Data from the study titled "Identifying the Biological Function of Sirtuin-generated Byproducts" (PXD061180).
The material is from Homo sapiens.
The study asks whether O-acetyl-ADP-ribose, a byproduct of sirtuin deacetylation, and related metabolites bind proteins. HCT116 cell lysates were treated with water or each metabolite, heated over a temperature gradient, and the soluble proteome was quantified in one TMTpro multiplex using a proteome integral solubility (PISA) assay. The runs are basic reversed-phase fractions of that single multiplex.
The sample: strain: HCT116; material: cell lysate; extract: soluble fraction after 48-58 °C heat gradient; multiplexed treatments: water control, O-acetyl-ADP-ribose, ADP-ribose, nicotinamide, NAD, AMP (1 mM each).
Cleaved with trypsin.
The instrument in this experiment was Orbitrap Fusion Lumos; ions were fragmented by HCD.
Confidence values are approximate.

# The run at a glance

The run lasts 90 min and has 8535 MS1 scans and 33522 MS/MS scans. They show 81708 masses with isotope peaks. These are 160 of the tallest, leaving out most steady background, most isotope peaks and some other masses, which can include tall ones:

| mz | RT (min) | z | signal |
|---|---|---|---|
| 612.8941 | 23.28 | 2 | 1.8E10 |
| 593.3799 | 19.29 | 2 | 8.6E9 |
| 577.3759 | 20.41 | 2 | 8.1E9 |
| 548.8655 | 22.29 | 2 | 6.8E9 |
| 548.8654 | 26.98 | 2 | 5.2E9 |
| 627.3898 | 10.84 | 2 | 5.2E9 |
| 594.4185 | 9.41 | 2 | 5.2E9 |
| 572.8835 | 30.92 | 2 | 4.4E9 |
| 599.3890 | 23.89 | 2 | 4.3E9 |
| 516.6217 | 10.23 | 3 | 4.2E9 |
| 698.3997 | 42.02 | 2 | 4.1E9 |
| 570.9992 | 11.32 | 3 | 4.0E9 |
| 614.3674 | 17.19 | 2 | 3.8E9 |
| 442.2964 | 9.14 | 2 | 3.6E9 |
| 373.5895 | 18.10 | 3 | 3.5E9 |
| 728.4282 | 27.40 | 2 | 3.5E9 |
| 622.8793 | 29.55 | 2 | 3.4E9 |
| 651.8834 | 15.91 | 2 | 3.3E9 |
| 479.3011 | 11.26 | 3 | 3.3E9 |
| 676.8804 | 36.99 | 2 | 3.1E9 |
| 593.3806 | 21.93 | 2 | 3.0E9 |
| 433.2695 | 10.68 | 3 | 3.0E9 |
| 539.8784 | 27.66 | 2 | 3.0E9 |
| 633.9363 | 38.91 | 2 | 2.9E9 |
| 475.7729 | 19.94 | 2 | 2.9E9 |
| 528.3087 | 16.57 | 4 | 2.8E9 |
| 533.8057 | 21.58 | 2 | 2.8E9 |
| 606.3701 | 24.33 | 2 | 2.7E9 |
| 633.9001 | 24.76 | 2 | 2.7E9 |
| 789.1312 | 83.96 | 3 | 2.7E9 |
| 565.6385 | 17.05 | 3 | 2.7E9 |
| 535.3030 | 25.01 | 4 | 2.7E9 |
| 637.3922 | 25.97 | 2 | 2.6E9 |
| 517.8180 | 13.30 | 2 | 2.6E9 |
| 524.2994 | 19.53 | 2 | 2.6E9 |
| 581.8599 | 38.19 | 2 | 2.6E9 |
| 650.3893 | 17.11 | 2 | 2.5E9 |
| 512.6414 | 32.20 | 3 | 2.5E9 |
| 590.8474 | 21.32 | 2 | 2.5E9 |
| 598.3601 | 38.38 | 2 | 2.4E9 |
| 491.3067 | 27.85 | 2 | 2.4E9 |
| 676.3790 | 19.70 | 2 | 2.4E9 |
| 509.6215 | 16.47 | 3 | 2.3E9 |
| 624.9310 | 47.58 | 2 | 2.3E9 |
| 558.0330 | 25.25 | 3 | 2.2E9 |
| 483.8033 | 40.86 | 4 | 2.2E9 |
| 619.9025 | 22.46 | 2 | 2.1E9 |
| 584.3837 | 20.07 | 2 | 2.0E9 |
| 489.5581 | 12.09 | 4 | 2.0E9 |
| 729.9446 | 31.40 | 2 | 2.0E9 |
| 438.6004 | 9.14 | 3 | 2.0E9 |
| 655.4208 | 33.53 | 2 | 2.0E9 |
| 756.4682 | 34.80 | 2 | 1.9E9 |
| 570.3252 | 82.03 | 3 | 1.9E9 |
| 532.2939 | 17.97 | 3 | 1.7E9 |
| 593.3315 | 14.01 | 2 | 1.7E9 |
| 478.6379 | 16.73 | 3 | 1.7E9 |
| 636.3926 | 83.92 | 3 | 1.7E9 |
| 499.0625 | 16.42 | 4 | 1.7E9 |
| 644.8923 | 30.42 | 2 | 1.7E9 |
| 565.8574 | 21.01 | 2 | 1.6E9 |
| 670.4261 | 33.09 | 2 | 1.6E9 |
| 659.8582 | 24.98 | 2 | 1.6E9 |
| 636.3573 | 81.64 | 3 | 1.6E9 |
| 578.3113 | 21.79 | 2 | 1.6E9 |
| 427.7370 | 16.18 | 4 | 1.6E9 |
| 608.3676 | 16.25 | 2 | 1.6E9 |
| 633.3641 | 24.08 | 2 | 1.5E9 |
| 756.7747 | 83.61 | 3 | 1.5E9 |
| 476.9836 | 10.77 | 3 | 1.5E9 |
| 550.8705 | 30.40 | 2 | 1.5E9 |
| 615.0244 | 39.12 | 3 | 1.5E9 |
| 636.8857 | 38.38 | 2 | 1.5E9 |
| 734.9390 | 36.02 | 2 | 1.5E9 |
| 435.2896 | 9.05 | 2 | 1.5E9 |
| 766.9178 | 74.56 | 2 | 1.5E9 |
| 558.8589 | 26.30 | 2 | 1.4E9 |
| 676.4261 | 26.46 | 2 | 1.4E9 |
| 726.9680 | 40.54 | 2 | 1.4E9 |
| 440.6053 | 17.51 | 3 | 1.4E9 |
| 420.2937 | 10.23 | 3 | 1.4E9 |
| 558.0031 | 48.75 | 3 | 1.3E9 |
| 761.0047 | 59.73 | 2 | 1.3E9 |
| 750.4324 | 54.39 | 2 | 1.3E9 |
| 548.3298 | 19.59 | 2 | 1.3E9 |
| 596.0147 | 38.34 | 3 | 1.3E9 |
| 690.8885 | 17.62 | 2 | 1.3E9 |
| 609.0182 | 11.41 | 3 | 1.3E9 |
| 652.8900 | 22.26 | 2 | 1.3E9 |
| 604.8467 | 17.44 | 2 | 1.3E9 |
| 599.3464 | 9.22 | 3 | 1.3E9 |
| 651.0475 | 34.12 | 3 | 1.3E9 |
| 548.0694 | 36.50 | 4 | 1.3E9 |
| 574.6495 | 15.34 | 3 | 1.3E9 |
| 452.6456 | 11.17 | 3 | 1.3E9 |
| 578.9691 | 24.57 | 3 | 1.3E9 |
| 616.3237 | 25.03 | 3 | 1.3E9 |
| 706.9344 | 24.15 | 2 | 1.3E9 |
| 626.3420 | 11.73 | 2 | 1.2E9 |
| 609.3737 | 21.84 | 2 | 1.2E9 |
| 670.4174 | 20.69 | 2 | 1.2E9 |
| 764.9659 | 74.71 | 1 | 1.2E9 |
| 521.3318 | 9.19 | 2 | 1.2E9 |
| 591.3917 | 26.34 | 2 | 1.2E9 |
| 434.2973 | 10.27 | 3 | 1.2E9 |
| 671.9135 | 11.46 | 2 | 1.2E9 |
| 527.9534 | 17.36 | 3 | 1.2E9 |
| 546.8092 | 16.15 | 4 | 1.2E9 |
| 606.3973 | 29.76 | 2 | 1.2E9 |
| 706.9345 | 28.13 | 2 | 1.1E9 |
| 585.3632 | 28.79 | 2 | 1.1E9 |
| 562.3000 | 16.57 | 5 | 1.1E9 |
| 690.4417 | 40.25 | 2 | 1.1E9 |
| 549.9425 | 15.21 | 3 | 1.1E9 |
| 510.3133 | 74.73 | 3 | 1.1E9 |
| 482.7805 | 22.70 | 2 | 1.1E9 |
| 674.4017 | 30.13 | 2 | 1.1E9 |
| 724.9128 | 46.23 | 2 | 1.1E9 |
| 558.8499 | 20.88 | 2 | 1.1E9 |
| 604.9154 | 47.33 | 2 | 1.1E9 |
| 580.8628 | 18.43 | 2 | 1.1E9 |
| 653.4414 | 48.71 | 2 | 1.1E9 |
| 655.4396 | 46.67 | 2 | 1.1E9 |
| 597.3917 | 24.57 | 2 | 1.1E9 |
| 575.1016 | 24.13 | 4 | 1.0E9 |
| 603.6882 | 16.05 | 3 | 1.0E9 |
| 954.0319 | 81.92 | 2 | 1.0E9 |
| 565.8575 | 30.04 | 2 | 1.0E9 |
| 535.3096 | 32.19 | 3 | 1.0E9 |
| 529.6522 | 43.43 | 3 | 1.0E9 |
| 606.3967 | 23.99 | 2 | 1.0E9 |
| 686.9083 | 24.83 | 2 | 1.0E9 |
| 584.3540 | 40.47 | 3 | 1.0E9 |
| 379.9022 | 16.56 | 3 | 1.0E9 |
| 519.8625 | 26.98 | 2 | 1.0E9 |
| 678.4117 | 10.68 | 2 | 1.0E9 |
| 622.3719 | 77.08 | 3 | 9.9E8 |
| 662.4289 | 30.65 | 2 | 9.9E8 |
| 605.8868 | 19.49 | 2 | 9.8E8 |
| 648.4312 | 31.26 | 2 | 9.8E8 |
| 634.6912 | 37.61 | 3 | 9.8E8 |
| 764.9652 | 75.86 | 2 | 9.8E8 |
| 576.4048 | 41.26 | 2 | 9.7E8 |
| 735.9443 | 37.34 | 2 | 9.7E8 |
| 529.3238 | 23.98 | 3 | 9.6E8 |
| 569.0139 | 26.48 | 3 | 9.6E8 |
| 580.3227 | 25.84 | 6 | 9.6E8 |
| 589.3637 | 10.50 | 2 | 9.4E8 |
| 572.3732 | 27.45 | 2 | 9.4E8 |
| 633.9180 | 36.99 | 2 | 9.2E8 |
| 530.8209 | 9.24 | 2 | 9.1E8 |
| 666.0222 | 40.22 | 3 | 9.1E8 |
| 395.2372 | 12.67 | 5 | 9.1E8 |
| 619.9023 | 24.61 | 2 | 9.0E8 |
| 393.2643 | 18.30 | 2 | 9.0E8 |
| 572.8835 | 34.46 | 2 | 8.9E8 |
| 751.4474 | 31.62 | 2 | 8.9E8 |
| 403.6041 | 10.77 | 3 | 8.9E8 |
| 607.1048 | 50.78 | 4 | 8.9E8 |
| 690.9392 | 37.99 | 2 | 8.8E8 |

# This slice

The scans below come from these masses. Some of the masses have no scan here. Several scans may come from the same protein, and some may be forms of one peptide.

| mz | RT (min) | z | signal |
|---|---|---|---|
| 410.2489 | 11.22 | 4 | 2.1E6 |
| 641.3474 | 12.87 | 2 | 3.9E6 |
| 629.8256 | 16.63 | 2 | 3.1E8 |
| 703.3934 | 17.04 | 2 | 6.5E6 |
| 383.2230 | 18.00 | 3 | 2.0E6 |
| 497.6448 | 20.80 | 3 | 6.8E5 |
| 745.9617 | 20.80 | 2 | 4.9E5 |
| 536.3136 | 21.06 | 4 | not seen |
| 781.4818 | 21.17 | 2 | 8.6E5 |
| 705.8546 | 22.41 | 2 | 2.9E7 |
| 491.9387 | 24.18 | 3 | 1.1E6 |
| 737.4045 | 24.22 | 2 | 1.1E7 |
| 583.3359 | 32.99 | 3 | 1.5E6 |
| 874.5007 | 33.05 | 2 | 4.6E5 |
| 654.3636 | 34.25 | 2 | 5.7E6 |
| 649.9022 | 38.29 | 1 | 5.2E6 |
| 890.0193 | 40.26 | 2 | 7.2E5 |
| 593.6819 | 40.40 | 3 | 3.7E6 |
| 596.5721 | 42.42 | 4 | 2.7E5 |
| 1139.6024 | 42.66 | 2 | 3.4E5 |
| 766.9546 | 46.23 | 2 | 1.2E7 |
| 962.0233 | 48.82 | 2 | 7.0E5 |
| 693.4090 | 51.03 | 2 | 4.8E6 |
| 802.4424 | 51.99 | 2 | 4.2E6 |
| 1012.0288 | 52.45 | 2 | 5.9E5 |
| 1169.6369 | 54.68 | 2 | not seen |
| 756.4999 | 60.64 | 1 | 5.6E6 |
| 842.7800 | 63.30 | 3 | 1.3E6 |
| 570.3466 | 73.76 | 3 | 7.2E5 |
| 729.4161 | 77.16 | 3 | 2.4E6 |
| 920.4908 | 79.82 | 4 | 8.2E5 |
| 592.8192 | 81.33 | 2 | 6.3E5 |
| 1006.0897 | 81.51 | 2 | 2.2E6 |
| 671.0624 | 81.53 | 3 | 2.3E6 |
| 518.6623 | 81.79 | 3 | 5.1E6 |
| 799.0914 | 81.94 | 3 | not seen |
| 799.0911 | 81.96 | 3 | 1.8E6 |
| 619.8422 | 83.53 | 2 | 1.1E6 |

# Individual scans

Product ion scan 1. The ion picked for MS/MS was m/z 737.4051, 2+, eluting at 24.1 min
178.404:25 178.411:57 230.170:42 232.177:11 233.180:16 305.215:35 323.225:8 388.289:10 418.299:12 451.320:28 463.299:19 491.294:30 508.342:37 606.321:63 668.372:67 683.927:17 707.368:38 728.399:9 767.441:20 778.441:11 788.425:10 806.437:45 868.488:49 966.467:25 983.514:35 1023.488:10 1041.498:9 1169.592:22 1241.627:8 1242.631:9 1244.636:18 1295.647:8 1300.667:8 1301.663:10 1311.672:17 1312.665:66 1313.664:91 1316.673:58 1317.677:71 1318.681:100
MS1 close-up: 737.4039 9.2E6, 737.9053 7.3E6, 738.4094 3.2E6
Peak annotations:
451.320: y(1)
508.342: y(2)
668.372: y(3)
767.441: y(4)
868.488: y(5)
983.514: y(6)
491.294: b(1)
606.321: b(2)
707.368: b(3)
806.437: b(4)
966.467: b(5)
1023.488: b(6)
788.425: b(4)-18
463.299: a(1)
778.441: a(4)
728.399: p-18(2+)
305.215: whole tag
Hits:
1) (tmtpro)-WDTVC(cam)GK(tmtpro) (confidence 99%)
From: Microtubule-actin cross-linking factor 1, isoforms 1/2/3/4/5 (MACF1, Q9UPN3)

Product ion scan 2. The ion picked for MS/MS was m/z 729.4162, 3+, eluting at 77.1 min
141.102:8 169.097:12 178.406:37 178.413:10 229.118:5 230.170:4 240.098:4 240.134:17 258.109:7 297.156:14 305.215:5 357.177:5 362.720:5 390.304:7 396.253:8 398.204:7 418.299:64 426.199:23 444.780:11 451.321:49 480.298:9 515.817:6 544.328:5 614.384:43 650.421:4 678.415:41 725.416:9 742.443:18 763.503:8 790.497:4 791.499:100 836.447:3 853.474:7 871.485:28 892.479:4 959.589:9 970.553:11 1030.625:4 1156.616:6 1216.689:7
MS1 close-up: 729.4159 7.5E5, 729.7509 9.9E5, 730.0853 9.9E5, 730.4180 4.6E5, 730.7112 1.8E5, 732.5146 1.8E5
Peak annotations:
451.321: y(1)
614.384: y(2)
742.443: y(3)
871.485: y(4)
970.553: y(5)
1156.616: y(7)
836.447: y(12)(2+)
418.299: b(1)
678.415: b(3)
791.499: b(4)
959.589: b(6)
1030.625: b(7)
1216.689: b(9)
725.416: y(3)-17
853.474: y(4)-18
390.304: a(1)
650.421: a(3)
763.503: a(4)
141.102: internal PA-28
169.097: internal PA
229.118: internal EV
240.098: internal EQ-18
240.134: internal PAA
258.109: internal EQ
297.156: internal PAAG
357.177: internal VEQ
426.199: internal PAAGE
305.215: whole tag
Hits:
1) (tmtpro)-IPYLPAAGEVEQYK(tmtpro) (confidence 99%)
From: Protein ELFN1 (ELFN1, P0C7U0)

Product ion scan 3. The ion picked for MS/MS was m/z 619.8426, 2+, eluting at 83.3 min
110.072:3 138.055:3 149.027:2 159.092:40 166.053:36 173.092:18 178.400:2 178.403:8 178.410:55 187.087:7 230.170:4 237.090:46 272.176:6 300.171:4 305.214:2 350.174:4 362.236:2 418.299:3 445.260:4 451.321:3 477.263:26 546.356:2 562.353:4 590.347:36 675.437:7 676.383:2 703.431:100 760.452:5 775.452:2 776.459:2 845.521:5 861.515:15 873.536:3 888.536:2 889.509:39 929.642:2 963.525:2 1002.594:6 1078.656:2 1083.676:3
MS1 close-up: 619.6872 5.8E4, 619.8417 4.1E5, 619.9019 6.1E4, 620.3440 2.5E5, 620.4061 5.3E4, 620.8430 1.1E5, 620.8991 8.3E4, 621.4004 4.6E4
Peak annotations:
166.053: y(1)
237.090: y(2)
350.174: y(3)
362.236: b(1)
477.263: b(2)
590.347: b(3)
703.431: b(4)
889.509: b(5)
1002.594: b(6)
173.092: y(2)-64
562.353: a(3)
675.437: a(4)
861.515: a(5)
272.176: internal LW-28
300.171: internal LW
159.092: W immonium
305.214: whole tag
Hits:
1) (tmtpro)-GDILWIAM(ox) (confidence 99%)
From: NHL repeat-containing protein 2 (NHLRC2, Q8NBF2)

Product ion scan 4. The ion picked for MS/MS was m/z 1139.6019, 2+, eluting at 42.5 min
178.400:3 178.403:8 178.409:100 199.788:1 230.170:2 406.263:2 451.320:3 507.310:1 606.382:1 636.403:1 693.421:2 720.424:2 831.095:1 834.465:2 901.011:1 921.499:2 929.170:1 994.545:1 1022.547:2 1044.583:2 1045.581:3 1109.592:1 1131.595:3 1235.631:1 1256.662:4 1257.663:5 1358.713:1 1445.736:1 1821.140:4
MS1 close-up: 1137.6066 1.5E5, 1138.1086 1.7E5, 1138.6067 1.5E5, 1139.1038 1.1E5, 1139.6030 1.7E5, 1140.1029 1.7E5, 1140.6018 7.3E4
Peak annotations:
451.320: y(1)
636.403: y(3)
693.421: y(4)
1044.583: y(7)
1256.662: y(9)
406.263: b(1)
507.310: b(2)
606.382: b(3)
720.424: b(4)
834.465: b(5)
921.499: b(6)
1022.547: b(7)
994.545: a(7)
1045.581: y(7) 13C
1257.663: y(9) 13C
Hits:
1) (tmtpro)-TTVNNSTPDFGFGGQK(tmtpro) (confidence 99%)
From: Far upstream element-binding protein 2 (KHSRP, Q92945)

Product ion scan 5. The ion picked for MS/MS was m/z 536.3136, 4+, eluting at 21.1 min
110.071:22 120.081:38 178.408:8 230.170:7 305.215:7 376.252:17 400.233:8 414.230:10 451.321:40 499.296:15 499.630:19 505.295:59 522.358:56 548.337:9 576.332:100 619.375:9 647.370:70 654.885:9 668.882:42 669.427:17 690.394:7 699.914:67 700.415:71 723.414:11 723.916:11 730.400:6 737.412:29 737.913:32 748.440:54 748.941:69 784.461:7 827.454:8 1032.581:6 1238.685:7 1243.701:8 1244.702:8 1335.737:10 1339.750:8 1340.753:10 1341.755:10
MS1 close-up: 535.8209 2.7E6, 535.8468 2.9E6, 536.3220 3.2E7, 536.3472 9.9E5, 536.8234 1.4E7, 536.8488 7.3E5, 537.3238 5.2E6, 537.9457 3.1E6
Peak annotations:
451.321: y(1)
522.358: y(2)
669.427: y(3)
1032.581: y(6)
699.914: y(9)(2+)
748.440: y(10)(2+)
499.296: y(10)(3+)
376.252: b(1)
505.295: b(2)
576.332: b(3)
647.370: b(4)
668.882: b(10)(2+)
737.412: b(11)(2+)
548.337: a(3)
619.375: a(4)
690.394: internal PPLRPE
730.400: internal PLRPEH
110.071: H immonium
120.081: F immonium
305.215: whole tag
499.630: y(10)(3+) 13C
700.415: y(9)(2+) 13C
737.913: b(11)(2+) 13C
748.941: y(10)(2+) 13C
Hits:
1) (tmtpro)-AEAAPPLRPEHFAK(tmtpro) (confidence 99%)
From: Calmodulin-regulated spectrin-associated protein 1 (CAMSAP1, Q5T5Y3)

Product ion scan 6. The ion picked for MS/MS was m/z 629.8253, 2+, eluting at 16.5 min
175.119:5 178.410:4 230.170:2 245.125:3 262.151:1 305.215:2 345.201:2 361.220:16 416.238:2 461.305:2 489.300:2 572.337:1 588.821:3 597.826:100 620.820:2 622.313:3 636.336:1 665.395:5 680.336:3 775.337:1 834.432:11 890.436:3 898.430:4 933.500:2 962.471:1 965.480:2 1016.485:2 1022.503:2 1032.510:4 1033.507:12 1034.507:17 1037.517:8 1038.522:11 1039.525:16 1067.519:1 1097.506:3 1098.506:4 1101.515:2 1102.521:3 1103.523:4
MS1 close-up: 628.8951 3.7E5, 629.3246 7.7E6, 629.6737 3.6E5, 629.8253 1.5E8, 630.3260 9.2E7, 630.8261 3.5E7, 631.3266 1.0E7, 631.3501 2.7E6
Peak annotations:
175.119: y(1)
262.151: y(2)
361.220: y(3)
489.300: b(2)
636.336: b(3)
898.430: b(5)
245.125: y(2)-17
572.337: b(3)-64
834.432: b(5)-64
933.500: b(6)-64
461.305: a(2)
597.826: p-64(2+)
620.820: p-18(2+)
305.215: whole tag
Hits:
1) (tmtpro)-PSM(ox)FDVSR (confidence 80%)
2) something unlisted (confidence 20%)
From: Heat shock protein 75 kDa, mitochondrial (TRAP1, Q12931), if the peptide is right

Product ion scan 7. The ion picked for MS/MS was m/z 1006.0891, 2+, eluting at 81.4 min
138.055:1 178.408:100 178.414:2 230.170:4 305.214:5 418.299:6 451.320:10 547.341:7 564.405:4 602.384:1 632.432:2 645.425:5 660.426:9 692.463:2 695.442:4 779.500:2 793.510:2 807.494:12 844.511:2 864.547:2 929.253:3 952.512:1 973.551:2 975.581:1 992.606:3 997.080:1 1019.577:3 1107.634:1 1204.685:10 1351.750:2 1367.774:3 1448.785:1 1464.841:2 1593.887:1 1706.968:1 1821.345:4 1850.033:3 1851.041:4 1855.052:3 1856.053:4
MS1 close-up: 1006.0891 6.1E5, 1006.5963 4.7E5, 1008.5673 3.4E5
Peak annotations:
451.320: y(1)
564.405: y(2)
692.463: y(3)
793.510: y(4)
864.547: y(5)
992.606: y(6)
1107.634: y(7)
1204.685: y(8)
1351.750: y(9)
1464.841: y(10)
1593.887: y(11)
418.299: b(1)
547.341: b(2)
660.426: b(3)
807.494: b(4)
1019.577: b(6)
975.581: y(6)-17
632.432: a(3)
779.500: a(4)
997.080: p-18(2+)
305.214: whole tag
Hits:
1) (tmtpro)-LELFPDQATQLK(tmtpro) (confidence 99%)
From: Mediator of RNA polymerase II transcription subunit 14 (MED14, O60244)

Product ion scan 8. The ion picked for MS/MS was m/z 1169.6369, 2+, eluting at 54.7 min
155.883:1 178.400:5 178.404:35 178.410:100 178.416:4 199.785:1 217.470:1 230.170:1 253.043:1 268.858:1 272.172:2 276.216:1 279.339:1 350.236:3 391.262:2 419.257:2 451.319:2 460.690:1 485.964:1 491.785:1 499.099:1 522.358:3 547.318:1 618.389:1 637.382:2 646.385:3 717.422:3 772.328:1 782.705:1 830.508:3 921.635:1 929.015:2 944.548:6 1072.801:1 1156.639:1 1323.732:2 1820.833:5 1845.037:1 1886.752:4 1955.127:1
Peak annotations: -
Hits: unknown

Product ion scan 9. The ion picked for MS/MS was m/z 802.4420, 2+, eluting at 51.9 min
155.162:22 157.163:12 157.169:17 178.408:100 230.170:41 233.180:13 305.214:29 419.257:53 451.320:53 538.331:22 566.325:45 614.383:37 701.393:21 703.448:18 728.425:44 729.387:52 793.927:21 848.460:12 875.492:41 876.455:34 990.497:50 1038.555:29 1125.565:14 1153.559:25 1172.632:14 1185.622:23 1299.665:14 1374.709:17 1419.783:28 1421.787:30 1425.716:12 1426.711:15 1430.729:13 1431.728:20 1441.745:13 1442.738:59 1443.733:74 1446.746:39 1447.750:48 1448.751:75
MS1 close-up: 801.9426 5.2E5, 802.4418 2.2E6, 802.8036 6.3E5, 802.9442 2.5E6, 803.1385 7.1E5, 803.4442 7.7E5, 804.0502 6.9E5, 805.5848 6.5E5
Peak annotations:
451.320: y(1)
614.383: y(2)
728.425: y(3)
875.492: y(4)
1038.555: y(5)
1185.622: y(6)
419.257: b(1)
566.325: b(2)
729.387: b(3)
876.455: b(4)
990.497: b(5)
1153.559: b(6)
538.331: a(2)
701.393: a(3)
848.460: a(4)
1125.565: a(6)
793.927: p-17(2+)
305.214: whole tag
Hits:
1) (tmtpro)-NFYFNYK(tmtpro) (confidence 99%)
From: Nuclear receptor corepressor 2 (NCOR2, Q9Y618) (or a close relative)

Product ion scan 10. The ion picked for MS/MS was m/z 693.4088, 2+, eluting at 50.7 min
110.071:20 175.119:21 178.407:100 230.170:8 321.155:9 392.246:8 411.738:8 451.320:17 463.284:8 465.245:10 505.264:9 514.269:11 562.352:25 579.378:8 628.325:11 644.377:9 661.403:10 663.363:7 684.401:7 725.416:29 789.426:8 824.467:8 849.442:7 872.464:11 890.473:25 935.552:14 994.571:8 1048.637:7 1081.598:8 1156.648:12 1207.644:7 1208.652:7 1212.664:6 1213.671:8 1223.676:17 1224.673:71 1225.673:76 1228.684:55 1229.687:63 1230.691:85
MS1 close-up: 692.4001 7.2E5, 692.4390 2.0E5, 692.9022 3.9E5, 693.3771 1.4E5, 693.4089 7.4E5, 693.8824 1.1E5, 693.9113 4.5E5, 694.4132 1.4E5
Peak annotations:
175.119: y(1)
661.403: y(5)
824.467: y(6)
994.571: y(8)
392.246: b(1)
463.284: b(2)
562.352: b(3)
725.416: b(4)
935.552: b(6)
1048.637: b(7)
321.155: y(2)-17
644.377: y(5)-17
684.401: p-18(2+)
Hits:
1) (tmtpro)-SAVYPLLYR (confidence 99%)
From: Nuclear receptor corepressor 2 (NCOR2, Q9Y618)

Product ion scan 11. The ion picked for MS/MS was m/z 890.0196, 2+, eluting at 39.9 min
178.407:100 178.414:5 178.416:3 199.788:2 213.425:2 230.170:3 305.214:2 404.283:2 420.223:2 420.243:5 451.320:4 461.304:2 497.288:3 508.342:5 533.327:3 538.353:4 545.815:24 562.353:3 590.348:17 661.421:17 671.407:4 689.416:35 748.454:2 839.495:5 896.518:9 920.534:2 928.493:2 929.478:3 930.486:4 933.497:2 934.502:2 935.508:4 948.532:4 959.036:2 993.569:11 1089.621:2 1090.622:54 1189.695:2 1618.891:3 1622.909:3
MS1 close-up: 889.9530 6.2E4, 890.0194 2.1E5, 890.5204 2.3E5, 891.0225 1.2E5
Peak annotations:
451.320: y(1)
508.342: y(2)
671.407: y(3)
839.495: y(5)
896.518: y(6)
993.569: y(7)
497.288: y(7)(2+)
1090.622: y(8)
545.815: y(8)(2+)
1189.695: y(9)
420.243: b(1)
533.327: b(2)
590.348: b(3)
689.416: b(4)
562.353: a(3)
661.421: a(4)
420.223: internal PPGPA
305.214: whole tag
Hits:
1) (tmtpro)-DLGVPPGPAYGK(tmtpro) (confidence 99%)
From: Zinc phosphodiesterase ELAC protein 1 (ELAC1, Q9H777)

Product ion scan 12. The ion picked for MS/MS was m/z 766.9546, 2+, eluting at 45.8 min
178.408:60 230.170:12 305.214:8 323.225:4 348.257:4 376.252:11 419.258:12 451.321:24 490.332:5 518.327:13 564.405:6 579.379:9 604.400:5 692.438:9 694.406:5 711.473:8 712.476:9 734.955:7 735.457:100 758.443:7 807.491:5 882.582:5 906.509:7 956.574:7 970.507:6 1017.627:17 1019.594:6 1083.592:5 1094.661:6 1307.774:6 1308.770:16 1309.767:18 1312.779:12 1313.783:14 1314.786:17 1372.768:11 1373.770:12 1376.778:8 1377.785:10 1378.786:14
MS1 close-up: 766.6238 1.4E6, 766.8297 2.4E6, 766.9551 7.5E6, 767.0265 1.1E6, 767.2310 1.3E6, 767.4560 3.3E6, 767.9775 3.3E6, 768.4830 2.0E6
Peak annotations:
451.321: y(1)
564.405: y(2)
711.473: y(3)
376.252: b(1)
348.257: a(1)
758.443: p-17(2+)
305.214: whole tag
Hits:
1) (tmtpro)-AMVSEFLK(tmtpro) (confidence 60%)
2) something unlisted (confidence 40%)

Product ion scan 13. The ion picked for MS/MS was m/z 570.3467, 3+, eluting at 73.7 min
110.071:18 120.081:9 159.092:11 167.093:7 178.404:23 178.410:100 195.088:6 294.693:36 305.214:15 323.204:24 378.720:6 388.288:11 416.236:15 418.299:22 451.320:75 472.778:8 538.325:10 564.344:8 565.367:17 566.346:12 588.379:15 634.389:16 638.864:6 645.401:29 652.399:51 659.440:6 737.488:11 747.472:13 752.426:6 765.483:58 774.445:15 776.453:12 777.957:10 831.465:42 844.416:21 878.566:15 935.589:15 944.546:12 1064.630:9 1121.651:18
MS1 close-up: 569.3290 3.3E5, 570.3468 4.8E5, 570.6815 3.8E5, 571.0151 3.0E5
Peak annotations:
451.320: y(1)
588.379: y(2)
294.693: y(2)(2+)
645.401: y(3)
323.204: y(3)(2+)
774.445: y(4)
831.465: y(5)
416.236: y(5)(2+)
944.546: y(6)
472.778: y(6)(2+)
418.299: b(1)
565.367: b(2)
652.399: b(3)
765.483: b(4)
878.566: b(5)
935.589: b(6)
1064.630: b(7)
1121.651: b(8)
378.720: y(4)-18(2+)
634.389: b(3)-18
747.472: b(4)-18
737.488: a(4)
564.344: p-18(3+)
167.093: internal GH-28
195.088: internal GH
110.071: H immonium
120.081: F immonium
305.214: whole tag
Hits:
1) (tmtpro)-LFSLIGEGHK(tmtpro) (confidence 99%)
From: NHL repeat-containing protein 2 (NHLRC2, Q8NBF2)

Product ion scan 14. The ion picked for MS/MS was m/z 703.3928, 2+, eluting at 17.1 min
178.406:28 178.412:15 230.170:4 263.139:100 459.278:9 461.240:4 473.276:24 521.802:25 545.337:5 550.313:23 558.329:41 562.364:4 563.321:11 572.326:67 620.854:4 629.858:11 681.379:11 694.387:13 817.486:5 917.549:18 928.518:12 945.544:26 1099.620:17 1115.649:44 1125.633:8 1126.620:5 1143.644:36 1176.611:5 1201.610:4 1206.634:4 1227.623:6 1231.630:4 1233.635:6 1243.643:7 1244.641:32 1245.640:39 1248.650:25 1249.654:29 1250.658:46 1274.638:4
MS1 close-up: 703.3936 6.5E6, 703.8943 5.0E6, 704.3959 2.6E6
Peak annotations:
263.139: y(2)
461.240: y(4)
562.364: b(2)
817.486: b(5)
945.544: b(6)
473.276: b(6)(2+)
521.802: b(7)(2+)
1143.644: b(8)
572.326: b(8)(2+)
620.854: b(9)(2+)
545.337: b(2)-17
928.518: b(6)-17
1125.633: b(8)-18
1126.620: b(8)-17
563.321: b(8)-18(2+)
917.549: a(6)
1115.649: a(8)
694.387: p-18(2+)
Hits:
1) (tmtpro)-TRPASQPTPF (confidence 99%)
From: Calmodulin-regulated spectrin-associated protein 1 (CAMSAP1, Q5T5Y3)

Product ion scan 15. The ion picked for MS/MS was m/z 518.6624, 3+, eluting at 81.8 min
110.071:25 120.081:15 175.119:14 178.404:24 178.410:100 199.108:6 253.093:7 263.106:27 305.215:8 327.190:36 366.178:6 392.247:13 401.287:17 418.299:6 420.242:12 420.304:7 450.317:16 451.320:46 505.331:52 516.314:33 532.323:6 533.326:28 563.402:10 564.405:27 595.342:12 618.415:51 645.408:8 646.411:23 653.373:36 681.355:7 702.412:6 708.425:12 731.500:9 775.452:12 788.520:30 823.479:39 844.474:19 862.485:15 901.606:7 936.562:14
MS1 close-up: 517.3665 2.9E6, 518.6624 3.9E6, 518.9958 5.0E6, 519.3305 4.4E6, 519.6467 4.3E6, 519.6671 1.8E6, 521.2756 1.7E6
Peak annotations:
175.119: y(1)
401.287: y(3)
516.314: y(4)
653.373: y(5)
327.190: y(5)(2+)
823.479: y(7)
936.562: y(8)
392.247: b(1)
505.331: b(2)
618.415: b(3)
731.500: b(4)
788.520: b(5)
901.606: b(6)
253.093: internal HD
366.178: internal IHD
110.071: H immonium
305.215: whole tag
Hits:
1) (tmtpro)-SLLLGIHDIIR (confidence 99%)
From: Phosphatidylinositol 5-phosphate 4-kinase type-2 gamma (PIP4K2C, Q8TBX8)

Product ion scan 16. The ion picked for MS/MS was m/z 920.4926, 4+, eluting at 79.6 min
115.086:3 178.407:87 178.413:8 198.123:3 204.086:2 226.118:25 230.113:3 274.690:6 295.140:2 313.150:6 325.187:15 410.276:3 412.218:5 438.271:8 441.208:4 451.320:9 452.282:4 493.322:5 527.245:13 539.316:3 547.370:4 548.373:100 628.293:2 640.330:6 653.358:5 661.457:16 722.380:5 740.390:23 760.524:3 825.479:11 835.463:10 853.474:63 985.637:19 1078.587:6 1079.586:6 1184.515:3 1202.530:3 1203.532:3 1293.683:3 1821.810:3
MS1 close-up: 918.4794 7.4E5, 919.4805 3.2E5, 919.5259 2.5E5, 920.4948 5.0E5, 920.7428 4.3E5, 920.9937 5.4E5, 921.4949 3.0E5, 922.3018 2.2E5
Peak annotations:
451.320: y(1)
548.373: y(2)
274.690: y(2)(2+)
661.457: y(3)
760.524: y(4)
985.637: y(6)
493.322: y(6)(2+)
452.282: b(1)
539.316: b(2)
653.358: b(3)
740.390: b(4)
853.474: b(5)
1078.587: b(7)
1293.683: b(9)
722.380: b(4)-18
835.463: b(5)-18
825.479: a(5)
198.123: internal PQ-28
226.118: internal PQ
230.113: internal QT
295.140: internal PQS-18
313.150: internal PQS
325.187: internal PQV
412.218: internal NSIP
438.271: internal LPQV
441.208: internal PQSQ
527.245: internal PTNVD
640.330: internal PTNVDL
1079.586: b(7) 13C
Hits:
1) (tmtpro)-FSNSIPQSQTGNSETATPTNVDLPQVIPK(tmtpro) (confidence 90%)
From: 28S rRNA (cytosine(4447)-C(5))-methyltransferase (NOP2, P46087)

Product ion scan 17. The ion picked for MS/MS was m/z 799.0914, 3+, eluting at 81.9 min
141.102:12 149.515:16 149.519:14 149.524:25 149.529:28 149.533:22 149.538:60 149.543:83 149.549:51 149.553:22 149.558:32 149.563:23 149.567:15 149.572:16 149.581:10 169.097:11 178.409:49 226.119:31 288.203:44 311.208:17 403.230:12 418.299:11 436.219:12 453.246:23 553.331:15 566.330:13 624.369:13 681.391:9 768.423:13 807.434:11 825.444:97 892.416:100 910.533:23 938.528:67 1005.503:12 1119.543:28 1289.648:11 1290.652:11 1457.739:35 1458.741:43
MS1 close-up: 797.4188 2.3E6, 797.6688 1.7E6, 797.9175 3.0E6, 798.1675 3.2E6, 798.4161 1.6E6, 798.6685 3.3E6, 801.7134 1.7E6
Peak annotations:
288.203: y(2)
403.230: y(3)
892.416: y(7)
1005.503: y(8)
1119.543: y(9)
1289.648: y(11)
1457.739: y(13)
553.331: b(2)
624.369: b(3)
681.391: b(4)
768.423: b(5)
825.444: b(6)
938.528: b(7)
807.434: b(6)-18
910.533: a(7)
141.102: internal PA-28
169.097: internal PA
226.119: internal PAG
453.246: internal PAGIN
566.330: internal PAGINI
1290.652: y(11) 13C
1458.741: y(13) 13C
Hits:
1) (tmtpro)-TFAGSGIPAGINIPNYDDLR (confidence 99%)
From: Dipeptidyl peptidase 3 (DPP3, Q9NY33)

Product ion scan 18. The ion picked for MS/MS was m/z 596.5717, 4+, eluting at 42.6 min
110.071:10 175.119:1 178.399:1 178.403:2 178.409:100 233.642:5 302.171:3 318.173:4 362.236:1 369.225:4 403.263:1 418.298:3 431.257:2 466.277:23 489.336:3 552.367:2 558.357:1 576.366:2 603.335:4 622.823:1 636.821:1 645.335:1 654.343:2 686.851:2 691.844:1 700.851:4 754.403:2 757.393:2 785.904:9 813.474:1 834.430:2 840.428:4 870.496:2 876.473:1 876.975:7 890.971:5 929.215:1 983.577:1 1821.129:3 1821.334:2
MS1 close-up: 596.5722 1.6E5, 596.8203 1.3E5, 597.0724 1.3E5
Peak annotations: -
Hits: no reliable match

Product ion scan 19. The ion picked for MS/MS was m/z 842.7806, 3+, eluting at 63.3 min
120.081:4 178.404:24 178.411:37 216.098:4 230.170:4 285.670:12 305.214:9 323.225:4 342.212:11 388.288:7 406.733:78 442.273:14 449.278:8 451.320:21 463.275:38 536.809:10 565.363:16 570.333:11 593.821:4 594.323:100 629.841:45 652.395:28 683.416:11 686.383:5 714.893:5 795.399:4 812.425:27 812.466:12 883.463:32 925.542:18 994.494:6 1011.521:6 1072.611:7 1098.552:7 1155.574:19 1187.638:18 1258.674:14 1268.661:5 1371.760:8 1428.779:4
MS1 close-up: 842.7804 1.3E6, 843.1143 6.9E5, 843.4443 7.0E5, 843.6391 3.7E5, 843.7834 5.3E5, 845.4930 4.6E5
Peak annotations:
451.320: y(1)
565.363: y(2)
652.395: y(3)
812.425: y(4)
883.463: y(5)
1011.521: y(6)
1098.552: y(7)
1155.574: y(8)
1268.661: y(9)
442.273: b(1)
570.333: b(2)
285.670: b(2)(2+)
683.416: b(3)
342.212: b(3)(2+)
812.466: b(4)
406.733: b(4)(2+)
925.542: b(5)
463.275: b(5)(2+)
1072.611: b(6)
536.809: b(6)(2+)
1187.638: b(7)
594.323: b(7)(2+)
1258.674: b(8)
629.841: b(8)(2+)
1371.760: b(9)
686.383: b(9)(2+)
1428.779: b(10)
714.893: b(10)(2+)
795.399: y(4)-17
994.494: y(6)-17
216.098: internal SQ
120.081: F immonium
305.214: whole tag
Hits:
1) (tmtpro)-HQLEIFDALGSQAC(cam)SNK(tmtpro) (confidence 99%)
From: Microtubule-actin cross-linking factor 1, isoforms 1/2/3/4/5 (MACF1, Q9UPN3)

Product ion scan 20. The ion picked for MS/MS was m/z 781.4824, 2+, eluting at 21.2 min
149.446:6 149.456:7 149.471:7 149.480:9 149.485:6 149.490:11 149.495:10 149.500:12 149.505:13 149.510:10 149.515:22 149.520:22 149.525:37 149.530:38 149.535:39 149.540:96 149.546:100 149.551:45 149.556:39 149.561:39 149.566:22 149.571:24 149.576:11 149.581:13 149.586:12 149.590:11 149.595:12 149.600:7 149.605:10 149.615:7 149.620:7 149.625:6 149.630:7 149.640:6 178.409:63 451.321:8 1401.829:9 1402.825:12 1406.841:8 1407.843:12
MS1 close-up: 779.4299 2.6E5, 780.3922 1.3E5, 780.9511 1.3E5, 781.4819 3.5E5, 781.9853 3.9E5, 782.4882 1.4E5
Peak annotations:
451.321: y(1)
Hits:
1) (tmtpro)-ISHELQVK(tmtpro) (confidence 60%)
2) something unlisted (confidence 40%)
From: Centromere protein F (CENPF, P49454), if the peptide is right

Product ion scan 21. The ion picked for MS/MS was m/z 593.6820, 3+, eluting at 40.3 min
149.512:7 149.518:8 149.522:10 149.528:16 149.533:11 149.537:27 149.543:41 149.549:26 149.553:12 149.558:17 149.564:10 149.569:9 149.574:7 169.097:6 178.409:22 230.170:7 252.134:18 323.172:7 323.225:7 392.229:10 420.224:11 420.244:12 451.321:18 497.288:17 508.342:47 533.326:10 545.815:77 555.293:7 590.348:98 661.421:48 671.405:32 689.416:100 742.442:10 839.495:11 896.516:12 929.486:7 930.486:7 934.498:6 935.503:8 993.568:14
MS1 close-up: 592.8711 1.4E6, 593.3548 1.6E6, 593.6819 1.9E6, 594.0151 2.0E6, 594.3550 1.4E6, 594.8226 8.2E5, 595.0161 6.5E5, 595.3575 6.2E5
Same neutral mass as scan 11, in a different charge state and at about the same time. The peaks in common include that scan's y(1), y(2), y(3), y(5), y(6), y(7), y(7)(2+) and y(8)(2+).
Peak annotations:
451.321: y(1)
508.342: y(2)
671.405: y(3)
742.442: y(4)
839.495: y(5)
896.516: y(6)
993.568: y(7)
497.288: y(7)(2+)
545.815: y(8)(2+)
420.244: b(1)
533.326: b(2)
590.348: b(3)
689.416: b(4)
661.421: a(4)
169.097: internal PA
252.134: internal PPG
323.172: internal PGPA
420.224: internal PPGPA
Hits:
1) (tmtpro)-DLGVPPGPAYGK(tmtpro) (confidence 99%)
From: Zinc phosphodiesterase ELAC protein 1 (ELAC1, Q9H777)

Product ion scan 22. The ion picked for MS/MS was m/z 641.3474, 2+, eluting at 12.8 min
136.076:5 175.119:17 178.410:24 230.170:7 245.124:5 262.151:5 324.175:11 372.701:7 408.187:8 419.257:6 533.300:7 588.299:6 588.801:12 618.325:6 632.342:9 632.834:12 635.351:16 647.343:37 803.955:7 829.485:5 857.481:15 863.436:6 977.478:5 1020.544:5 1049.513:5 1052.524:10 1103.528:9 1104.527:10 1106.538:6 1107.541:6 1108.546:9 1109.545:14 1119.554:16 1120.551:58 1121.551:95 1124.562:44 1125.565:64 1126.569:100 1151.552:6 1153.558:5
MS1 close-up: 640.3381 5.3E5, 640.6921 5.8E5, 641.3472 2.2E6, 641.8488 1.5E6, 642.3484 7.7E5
Peak annotations:
175.119: y(1)
262.151: y(2)
635.351: y(5)
863.436: y(7)
419.257: b(1)
533.300: b(2)
647.343: b(3)
857.481: b(5)
1020.544: b(6)
245.124: y(2)-17
408.187: y(3)-17
618.325: y(5)-17
829.485: a(5)
632.342: p-18(2+)
632.834: p-17(2+)
136.076: Y immonium
Hits:
1) (tmtpro)-NNNPLYSR (confidence 99%)
From: Condensin-2 complex subunit H2 (NCAPH2, Q6IBW4)

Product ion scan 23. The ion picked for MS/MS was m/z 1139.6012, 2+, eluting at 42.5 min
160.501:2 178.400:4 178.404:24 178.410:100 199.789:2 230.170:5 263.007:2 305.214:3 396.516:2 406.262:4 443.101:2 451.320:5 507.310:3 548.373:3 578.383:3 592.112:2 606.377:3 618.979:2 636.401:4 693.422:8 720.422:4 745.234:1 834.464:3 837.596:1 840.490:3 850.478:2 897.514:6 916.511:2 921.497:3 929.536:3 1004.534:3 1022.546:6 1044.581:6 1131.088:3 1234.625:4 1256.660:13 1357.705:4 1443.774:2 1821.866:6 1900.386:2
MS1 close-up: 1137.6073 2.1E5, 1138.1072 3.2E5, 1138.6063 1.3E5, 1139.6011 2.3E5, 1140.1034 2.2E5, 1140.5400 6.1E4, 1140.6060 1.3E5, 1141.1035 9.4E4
The same precursor as scan 4 and at about the same time. Shared peaks include that scan's b(5), b(6), b(7), y(1), y(3), y(4), y(7) and y(9).
Peak annotations:
451.320: y(1)
636.401: y(3)
693.422: y(4)
840.490: y(5)
897.514: y(6)
1044.581: y(7)
1256.660: y(9)
1357.705: y(10)
406.262: b(1)
507.310: b(2)
606.377: b(3)
720.422: b(4)
834.464: b(5)
921.497: b(6)
1022.546: b(7)
1234.625: b(9)
1004.534: b(7)-18
578.383: a(3)
1131.088: p-17(2+)
305.214: whole tag
Hits:
1) (tmtpro)-TTVNNSTPDFGFGGQK(tmtpro) (confidence 99%)
From: Far upstream element-binding protein 2 (KHSRP, Q92945)

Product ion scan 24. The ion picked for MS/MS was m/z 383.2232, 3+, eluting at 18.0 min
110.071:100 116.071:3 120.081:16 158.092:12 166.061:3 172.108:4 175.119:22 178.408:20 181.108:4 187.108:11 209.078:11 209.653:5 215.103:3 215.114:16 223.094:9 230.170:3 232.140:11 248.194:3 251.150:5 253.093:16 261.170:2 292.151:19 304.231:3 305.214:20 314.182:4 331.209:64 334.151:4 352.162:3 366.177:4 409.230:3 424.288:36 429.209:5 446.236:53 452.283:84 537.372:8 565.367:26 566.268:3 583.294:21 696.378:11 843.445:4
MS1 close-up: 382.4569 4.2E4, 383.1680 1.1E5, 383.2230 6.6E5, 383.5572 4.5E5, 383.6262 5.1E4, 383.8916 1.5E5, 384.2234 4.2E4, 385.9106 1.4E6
Peak annotations:
175.119: y(1)
232.140: y(2)
331.209: y(3)
446.236: y(4)
583.294: y(5)
292.151: y(5)(2+)
696.378: y(6)
452.283: b(1)
565.367: b(2)
409.230: b(4)(2+)
158.092: y(1)-17
215.114: y(2)-17
314.182: y(3)-17
429.209: y(4)-17
566.268: y(5)-17
424.288: a(1)
537.372: a(2)
187.108: internal DV-28
215.103: internal DV
251.150: internal LH
253.093: internal HD
352.162: internal HDV
366.177: internal LHD
110.071: H immonium
120.081: F immonium
305.214: whole tag
Hits:
1) (tmtpro)-FLHDVGR (confidence 99%)
From: tRNA-dihydrouridine(47) synthase [NAD(P)(+)]-like (DUS3L, Q96G46)

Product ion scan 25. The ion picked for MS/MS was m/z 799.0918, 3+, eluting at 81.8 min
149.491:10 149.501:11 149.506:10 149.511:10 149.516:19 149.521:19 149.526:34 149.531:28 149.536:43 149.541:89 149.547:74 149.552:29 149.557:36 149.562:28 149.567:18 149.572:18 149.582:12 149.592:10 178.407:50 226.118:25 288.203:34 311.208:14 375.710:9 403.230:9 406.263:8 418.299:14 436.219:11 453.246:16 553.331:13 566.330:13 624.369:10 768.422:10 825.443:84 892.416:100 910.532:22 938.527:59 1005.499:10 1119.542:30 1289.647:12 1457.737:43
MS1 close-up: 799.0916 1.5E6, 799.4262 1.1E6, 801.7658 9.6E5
The same precursor as scan 17 and at about the same time. Recurring here: that scan's b(7), y(2), y(3), y(7), y(8), y(9), y(11) and y(13).
Peak annotations:
288.203: y(2)
403.230: y(3)
892.416: y(7)
1005.499: y(8)
1119.542: y(9)
1289.647: y(11)
1457.737: y(13)
406.263: b(1)
553.331: b(2)
624.369: b(3)
768.422: b(5)
825.443: b(6)
938.527: b(7)
910.532: a(7)
226.118: internal PAG
453.246: internal PAGIN
566.330: internal PAGINI
Hits:
1) (tmtpro)-TFAGSGIPAGINIPNYDDLR (confidence 99%)
From: Dipeptidyl peptidase 3 (DPP3, Q9NY33)

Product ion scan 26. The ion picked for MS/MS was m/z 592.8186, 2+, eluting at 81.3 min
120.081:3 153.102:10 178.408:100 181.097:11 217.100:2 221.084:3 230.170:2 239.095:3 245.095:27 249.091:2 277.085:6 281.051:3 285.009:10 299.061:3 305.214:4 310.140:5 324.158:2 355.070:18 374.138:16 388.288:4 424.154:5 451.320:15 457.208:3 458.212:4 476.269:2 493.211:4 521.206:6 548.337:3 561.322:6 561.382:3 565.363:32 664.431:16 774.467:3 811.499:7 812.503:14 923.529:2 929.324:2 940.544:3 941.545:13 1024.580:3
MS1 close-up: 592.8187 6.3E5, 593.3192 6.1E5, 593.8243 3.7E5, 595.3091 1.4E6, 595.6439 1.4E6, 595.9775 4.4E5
Peak annotations: -
Hits: unassigned

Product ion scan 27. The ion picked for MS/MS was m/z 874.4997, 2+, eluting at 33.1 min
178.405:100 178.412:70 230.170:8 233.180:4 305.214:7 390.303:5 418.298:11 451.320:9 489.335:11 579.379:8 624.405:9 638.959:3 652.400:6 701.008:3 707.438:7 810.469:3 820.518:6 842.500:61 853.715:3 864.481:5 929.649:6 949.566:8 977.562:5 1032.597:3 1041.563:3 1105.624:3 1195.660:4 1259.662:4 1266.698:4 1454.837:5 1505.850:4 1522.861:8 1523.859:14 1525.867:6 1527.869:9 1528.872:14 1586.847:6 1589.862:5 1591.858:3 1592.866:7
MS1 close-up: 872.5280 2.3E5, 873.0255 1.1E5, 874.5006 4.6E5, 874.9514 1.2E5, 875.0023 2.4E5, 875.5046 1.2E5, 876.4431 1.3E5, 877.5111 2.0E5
Peak annotations:
451.320: y(1)
579.379: y(2)
707.438: y(3)
820.518: y(4)
949.566: y(5)
1259.662: y(7)
418.298: b(1)
489.335: b(2)
652.400: b(3)
1041.563: b(6)
1032.597: y(6)-64
1195.660: y(7)-64
1266.698: y(8)-64
864.481: b(5)-64
977.562: b(6)-64
1105.624: b(7)-64
390.303: a(1)
624.405: a(3)
842.500: p-64(2+)
305.214: whole tag
Hits:
1) (tmtpro)-LAYM(ox)ELQQK(tmtpro) (confidence 99%)
From: Centromere protein F (CENPF, P49454)

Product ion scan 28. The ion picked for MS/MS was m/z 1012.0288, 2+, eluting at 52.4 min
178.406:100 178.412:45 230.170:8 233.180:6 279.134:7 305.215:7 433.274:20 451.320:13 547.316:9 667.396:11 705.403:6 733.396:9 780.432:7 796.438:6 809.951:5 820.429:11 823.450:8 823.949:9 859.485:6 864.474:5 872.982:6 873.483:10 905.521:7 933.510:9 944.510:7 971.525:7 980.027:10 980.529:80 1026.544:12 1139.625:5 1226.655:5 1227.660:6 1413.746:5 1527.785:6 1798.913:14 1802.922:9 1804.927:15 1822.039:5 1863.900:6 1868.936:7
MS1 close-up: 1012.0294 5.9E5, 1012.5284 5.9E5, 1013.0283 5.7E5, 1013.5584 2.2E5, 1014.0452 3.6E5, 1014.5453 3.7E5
Peak annotations:
451.320: y(1)
667.396: y(3)
796.438: y(4)
433.274: b(1)
547.316: b(2)
733.396: b(3)
820.429: b(4)
933.510: b(5)
1026.544: y(6)-64
1139.625: y(7)-64
1226.655: y(8)-64
705.403: a(3)
905.521: a(5)
980.027: p-64(2+)
305.215: whole tag
1227.660: y(8)-64 13C
Hits:
1) (tmtpro)-QNWSIM(ox)FESEK(tmtpro) (confidence 99%)
From: FK506-binding protein 15 (FKBP15, Q5T1M5)

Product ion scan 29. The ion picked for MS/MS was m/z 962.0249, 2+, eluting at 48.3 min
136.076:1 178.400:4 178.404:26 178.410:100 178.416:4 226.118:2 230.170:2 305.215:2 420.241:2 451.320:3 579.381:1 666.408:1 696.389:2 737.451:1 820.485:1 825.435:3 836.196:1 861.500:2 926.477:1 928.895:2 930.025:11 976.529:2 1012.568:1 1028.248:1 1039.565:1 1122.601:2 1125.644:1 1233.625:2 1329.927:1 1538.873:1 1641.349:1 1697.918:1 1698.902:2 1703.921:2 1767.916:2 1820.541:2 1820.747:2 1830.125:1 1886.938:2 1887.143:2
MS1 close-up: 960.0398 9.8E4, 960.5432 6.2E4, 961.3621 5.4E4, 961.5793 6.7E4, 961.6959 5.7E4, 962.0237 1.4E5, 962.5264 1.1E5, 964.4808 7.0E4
Peak annotations:
451.320: y(1)
579.381: y(2)
666.408: y(3)
737.451: y(4)
420.241: b(1)
696.389: b(3)
825.435: b(4)
926.477: b(5)
1039.565: b(6)
820.485: y(5)-64
1122.601: b(7)-64
930.025: p-64(2+)
136.076: Y immonium
305.215: whole tag
Hits:
1) (tmtpro)-DYLETLM(ox)ASQK(tmtpro) (confidence 90%)
From: tRNA-dihydrouridine(47) synthase [NAD(P)(+)]-like (DUS3L, Q96G46)

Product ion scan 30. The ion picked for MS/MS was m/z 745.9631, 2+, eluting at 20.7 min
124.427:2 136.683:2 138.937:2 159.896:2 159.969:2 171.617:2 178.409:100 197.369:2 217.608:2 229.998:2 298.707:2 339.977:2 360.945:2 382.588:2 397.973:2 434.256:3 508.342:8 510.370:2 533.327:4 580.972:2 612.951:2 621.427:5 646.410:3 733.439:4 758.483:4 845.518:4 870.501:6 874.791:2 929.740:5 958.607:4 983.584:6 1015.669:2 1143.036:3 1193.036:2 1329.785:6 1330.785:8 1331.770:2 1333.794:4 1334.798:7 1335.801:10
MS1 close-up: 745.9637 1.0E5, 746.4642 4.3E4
Peak annotations:
508.342: y(2)
621.427: y(3)
758.483: y(4)
845.518: y(5)
958.607: y(6)
434.256: b(1)
533.327: b(2)
646.410: b(3)
733.439: b(4)
870.501: b(5)
983.584: b(6)
Hits:
1) (tmtpro)-EVISHIGK(tmtpro) (confidence 99%)
From: Syntaxin-18 (STX18, Q9P2W9)

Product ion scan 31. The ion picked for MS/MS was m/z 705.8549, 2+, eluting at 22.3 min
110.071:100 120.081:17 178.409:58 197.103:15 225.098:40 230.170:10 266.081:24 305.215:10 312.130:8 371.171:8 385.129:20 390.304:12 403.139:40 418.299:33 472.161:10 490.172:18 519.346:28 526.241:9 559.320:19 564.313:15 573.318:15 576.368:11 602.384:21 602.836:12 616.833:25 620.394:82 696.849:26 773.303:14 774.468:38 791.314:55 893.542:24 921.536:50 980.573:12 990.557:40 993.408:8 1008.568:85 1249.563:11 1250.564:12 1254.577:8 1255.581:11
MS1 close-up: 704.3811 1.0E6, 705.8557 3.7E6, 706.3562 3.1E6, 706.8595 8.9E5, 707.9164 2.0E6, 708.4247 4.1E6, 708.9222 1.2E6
Peak annotations:
266.081: y(2)
403.139: y(3)
490.172: y(4)
791.314: y(7)
993.408: y(9)
418.299: b(1)
519.346: b(2)
620.394: b(3)
774.468: b(5)
921.536: b(6)
1008.568: b(7)
573.318: b(8)(2+)
616.833: b(9)(2+)
385.129: y(3)-18
472.161: y(4)-18
773.303: y(7)-18
602.384: b(3)-18
990.557: b(7)-18
564.313: b(8)-18(2+)
390.304: a(1)
893.542: a(6)
980.573: a(7)
696.849: p-18(2+)
197.103: internal SH-28
225.098: internal SH
312.130: internal SHS
526.241: internal PGFSH
110.071: H immonium
120.081: F immonium
305.215: whole tag
Hits:
1) (tmtpro)-LTTPGFSHSC(cam) (confidence 99%)
From: Dipeptidyl peptidase 9 (DPP9, Q86TI2)

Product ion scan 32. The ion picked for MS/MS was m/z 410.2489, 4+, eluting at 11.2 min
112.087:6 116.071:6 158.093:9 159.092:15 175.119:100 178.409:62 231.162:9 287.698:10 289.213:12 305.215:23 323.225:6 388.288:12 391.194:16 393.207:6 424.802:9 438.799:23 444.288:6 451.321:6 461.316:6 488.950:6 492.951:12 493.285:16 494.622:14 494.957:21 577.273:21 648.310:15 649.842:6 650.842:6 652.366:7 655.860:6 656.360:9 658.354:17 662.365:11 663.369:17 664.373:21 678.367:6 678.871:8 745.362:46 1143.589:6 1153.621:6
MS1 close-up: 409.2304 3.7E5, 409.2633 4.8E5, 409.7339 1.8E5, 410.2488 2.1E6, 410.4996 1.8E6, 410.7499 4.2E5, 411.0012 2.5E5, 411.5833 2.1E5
Peak annotations:
175.119: y(1)
391.194: y(3)
577.273: y(4)
648.310: y(5)
745.362: y(6)
461.316: b(1)
231.162: b(1)(2+)
158.093: y(1)-17
438.799: b(2)-17(2+)
112.087: R-17 immonium
159.092: W immonium
305.215: whole tag
Hits:
1) (tmtpro)-RK(tmtpro)PAWTDR (confidence 99%)
From: Phosphatidylinositol 4,5-bisphosphate 5-phosphatase A (INPP5J, Q15735) (or a close relative)

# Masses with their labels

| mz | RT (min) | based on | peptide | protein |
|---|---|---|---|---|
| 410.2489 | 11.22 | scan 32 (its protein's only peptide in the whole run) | (tmtpro)-RK(tmtpro)PAWTDR | INPP5J (or a close relative) (rests on one peptide) |
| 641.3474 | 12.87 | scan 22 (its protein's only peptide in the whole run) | (tmtpro)-NNNPLYSR | NCAPH2 (rests on one peptide) |
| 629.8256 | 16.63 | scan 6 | (tmtpro)-PSM(ox)FDVSR (uncertain) | TRAP1, if the peptide is right |
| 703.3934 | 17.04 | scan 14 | (tmtpro)-TRPASQPTPF | CAMSAP1 |
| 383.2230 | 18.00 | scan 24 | (tmtpro)-FLHDVGR | DUS3L |
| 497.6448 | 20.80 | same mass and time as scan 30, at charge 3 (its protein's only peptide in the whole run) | (tmtpro)-EVISHIGK(tmtpro) | STX18 (rests on one peptide) |
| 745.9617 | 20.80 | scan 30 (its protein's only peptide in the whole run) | (tmtpro)-EVISHIGK(tmtpro) | STX18 (rests on one peptide) |
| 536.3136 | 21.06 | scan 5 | (tmtpro)-AEAAPPLRPEHFAK(tmtpro) | CAMSAP1 |
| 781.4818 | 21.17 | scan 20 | (tmtpro)-ISHELQVK(tmtpro) (uncertain) | CENPF, if the peptide is right |
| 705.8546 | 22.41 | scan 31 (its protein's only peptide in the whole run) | (tmtpro)-LTTPGFSHSC(cam) | DPP9 (rests on one peptide) |
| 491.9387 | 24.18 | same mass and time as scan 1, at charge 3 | (tmtpro)-WDTVC(cam)GK(tmtpro) | MACF1 |
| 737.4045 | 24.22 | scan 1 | (tmtpro)-WDTVC(cam)GK(tmtpro) | MACF1 |
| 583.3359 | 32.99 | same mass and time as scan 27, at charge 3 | (tmtpro)-LAYM(ox)ELQQK(tmtpro) | CENPF |
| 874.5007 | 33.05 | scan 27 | (tmtpro)-LAYM(ox)ELQQK(tmtpro) | CENPF |
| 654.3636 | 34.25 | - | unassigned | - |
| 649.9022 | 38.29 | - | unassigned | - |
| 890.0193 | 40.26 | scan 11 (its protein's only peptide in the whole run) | (tmtpro)-DLGVPPGPAYGK(tmtpro) | ELAC1 (rests on one peptide) |
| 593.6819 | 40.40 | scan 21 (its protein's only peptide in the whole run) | (tmtpro)-DLGVPPGPAYGK(tmtpro) | ELAC1 (rests on one peptide) |
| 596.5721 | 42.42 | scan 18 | unassigned | - |
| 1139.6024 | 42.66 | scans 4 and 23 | (tmtpro)-TTVNNSTPDFGFGGQK(tmtpro) | KHSRP |
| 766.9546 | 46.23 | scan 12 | (tmtpro)-AMVSEFLK(tmtpro) (uncertain) | - |
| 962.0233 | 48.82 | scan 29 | (tmtpro)-DYLETLM(ox)ASQK(tmtpro) | DUS3L |
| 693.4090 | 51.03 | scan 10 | (tmtpro)-SAVYPLLYR | NCOR2 |
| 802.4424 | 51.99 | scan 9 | (tmtpro)-NFYFNYK(tmtpro) | NCOR2 (or a close relative) |
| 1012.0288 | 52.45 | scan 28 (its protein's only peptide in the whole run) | (tmtpro)-QNWSIM(ox)FESEK(tmtpro) | FKBP15 (rests on one peptide) |
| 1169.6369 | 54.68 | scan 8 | unassigned | - |
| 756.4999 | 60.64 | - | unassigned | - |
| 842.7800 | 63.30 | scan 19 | (tmtpro)-HQLEIFDALGSQAC(cam)SNK(tmtpro) | MACF1 |
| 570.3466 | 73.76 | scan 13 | (tmtpro)-LFSLIGEGHK(tmtpro) | NHLRC2 |
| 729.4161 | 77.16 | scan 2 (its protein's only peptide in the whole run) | (tmtpro)-IPYLPAAGEVEQYK(tmtpro) | ELFN1 (rests on one peptide) |
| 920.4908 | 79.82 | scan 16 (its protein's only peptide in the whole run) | (tmtpro)-FSNSIPQSQTGNSETATPTNVDLPQVIPK(tmtpro) | NOP2 (rests on one peptide) |
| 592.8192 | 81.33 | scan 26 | unassigned | - |
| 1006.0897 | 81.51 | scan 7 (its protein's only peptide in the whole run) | (tmtpro)-LELFPDQATQLK(tmtpro) | MED14 (rests on one peptide) |
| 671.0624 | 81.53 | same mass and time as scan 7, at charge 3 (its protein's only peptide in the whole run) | (tmtpro)-LELFPDQATQLK(tmtpro) | MED14 (rests on one peptide) |
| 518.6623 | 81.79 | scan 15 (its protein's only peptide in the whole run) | (tmtpro)-SLLLGIHDIIR | PIP4K2C (rests on one peptide) |
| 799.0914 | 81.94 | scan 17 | (tmtpro)-TFAGSGIPAGINIPNYDDLR | DPP3 |
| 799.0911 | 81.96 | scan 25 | (tmtpro)-TFAGSGIPAGINIPNYDDLR | DPP3 |
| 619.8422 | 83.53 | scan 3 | (tmtpro)-GDILWIAM(ox) | NHLRC2 |

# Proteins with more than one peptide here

- Scans 1 and 19: 2 peptides of Microtubule-actin cross-linking factor 1, isoforms 1/2/3/4/5 (MACF1, Q9UPN3). These scans cover residues 5036-5052 and 6642-6648 of its 7388 residues.
- Scans 3 and 13: 2 peptides of NHL repeat-containing protein 2 (NHLRC2, Q8NBF2). These scans cover residues 175-184 and 353-360 of its 726 residues.
- Scans 5 and 14: 2 peptides of Calmodulin-regulated spectrin-associated protein 1 (CAMSAP1, Q5T5Y3). These scans cover residues 466-475 and 924-937 of its 1602 residues.
- Scans 9 and 10: 2 peptides of Nuclear receptor corepressor 2 (NCOR2, Q9Y618). These scans cover residues 651-657 and 2236-2244 of its 2514 residues. 1 of the peptides could also come from a close relative.
- Scans 24 and 29: 2 peptides of tRNA-dihydrouridine(47) synthase [NAD(P)(+)]-like (DUS3L, Q96G46). These scans cover residues 143-149 and 609-619 of its 650 residues.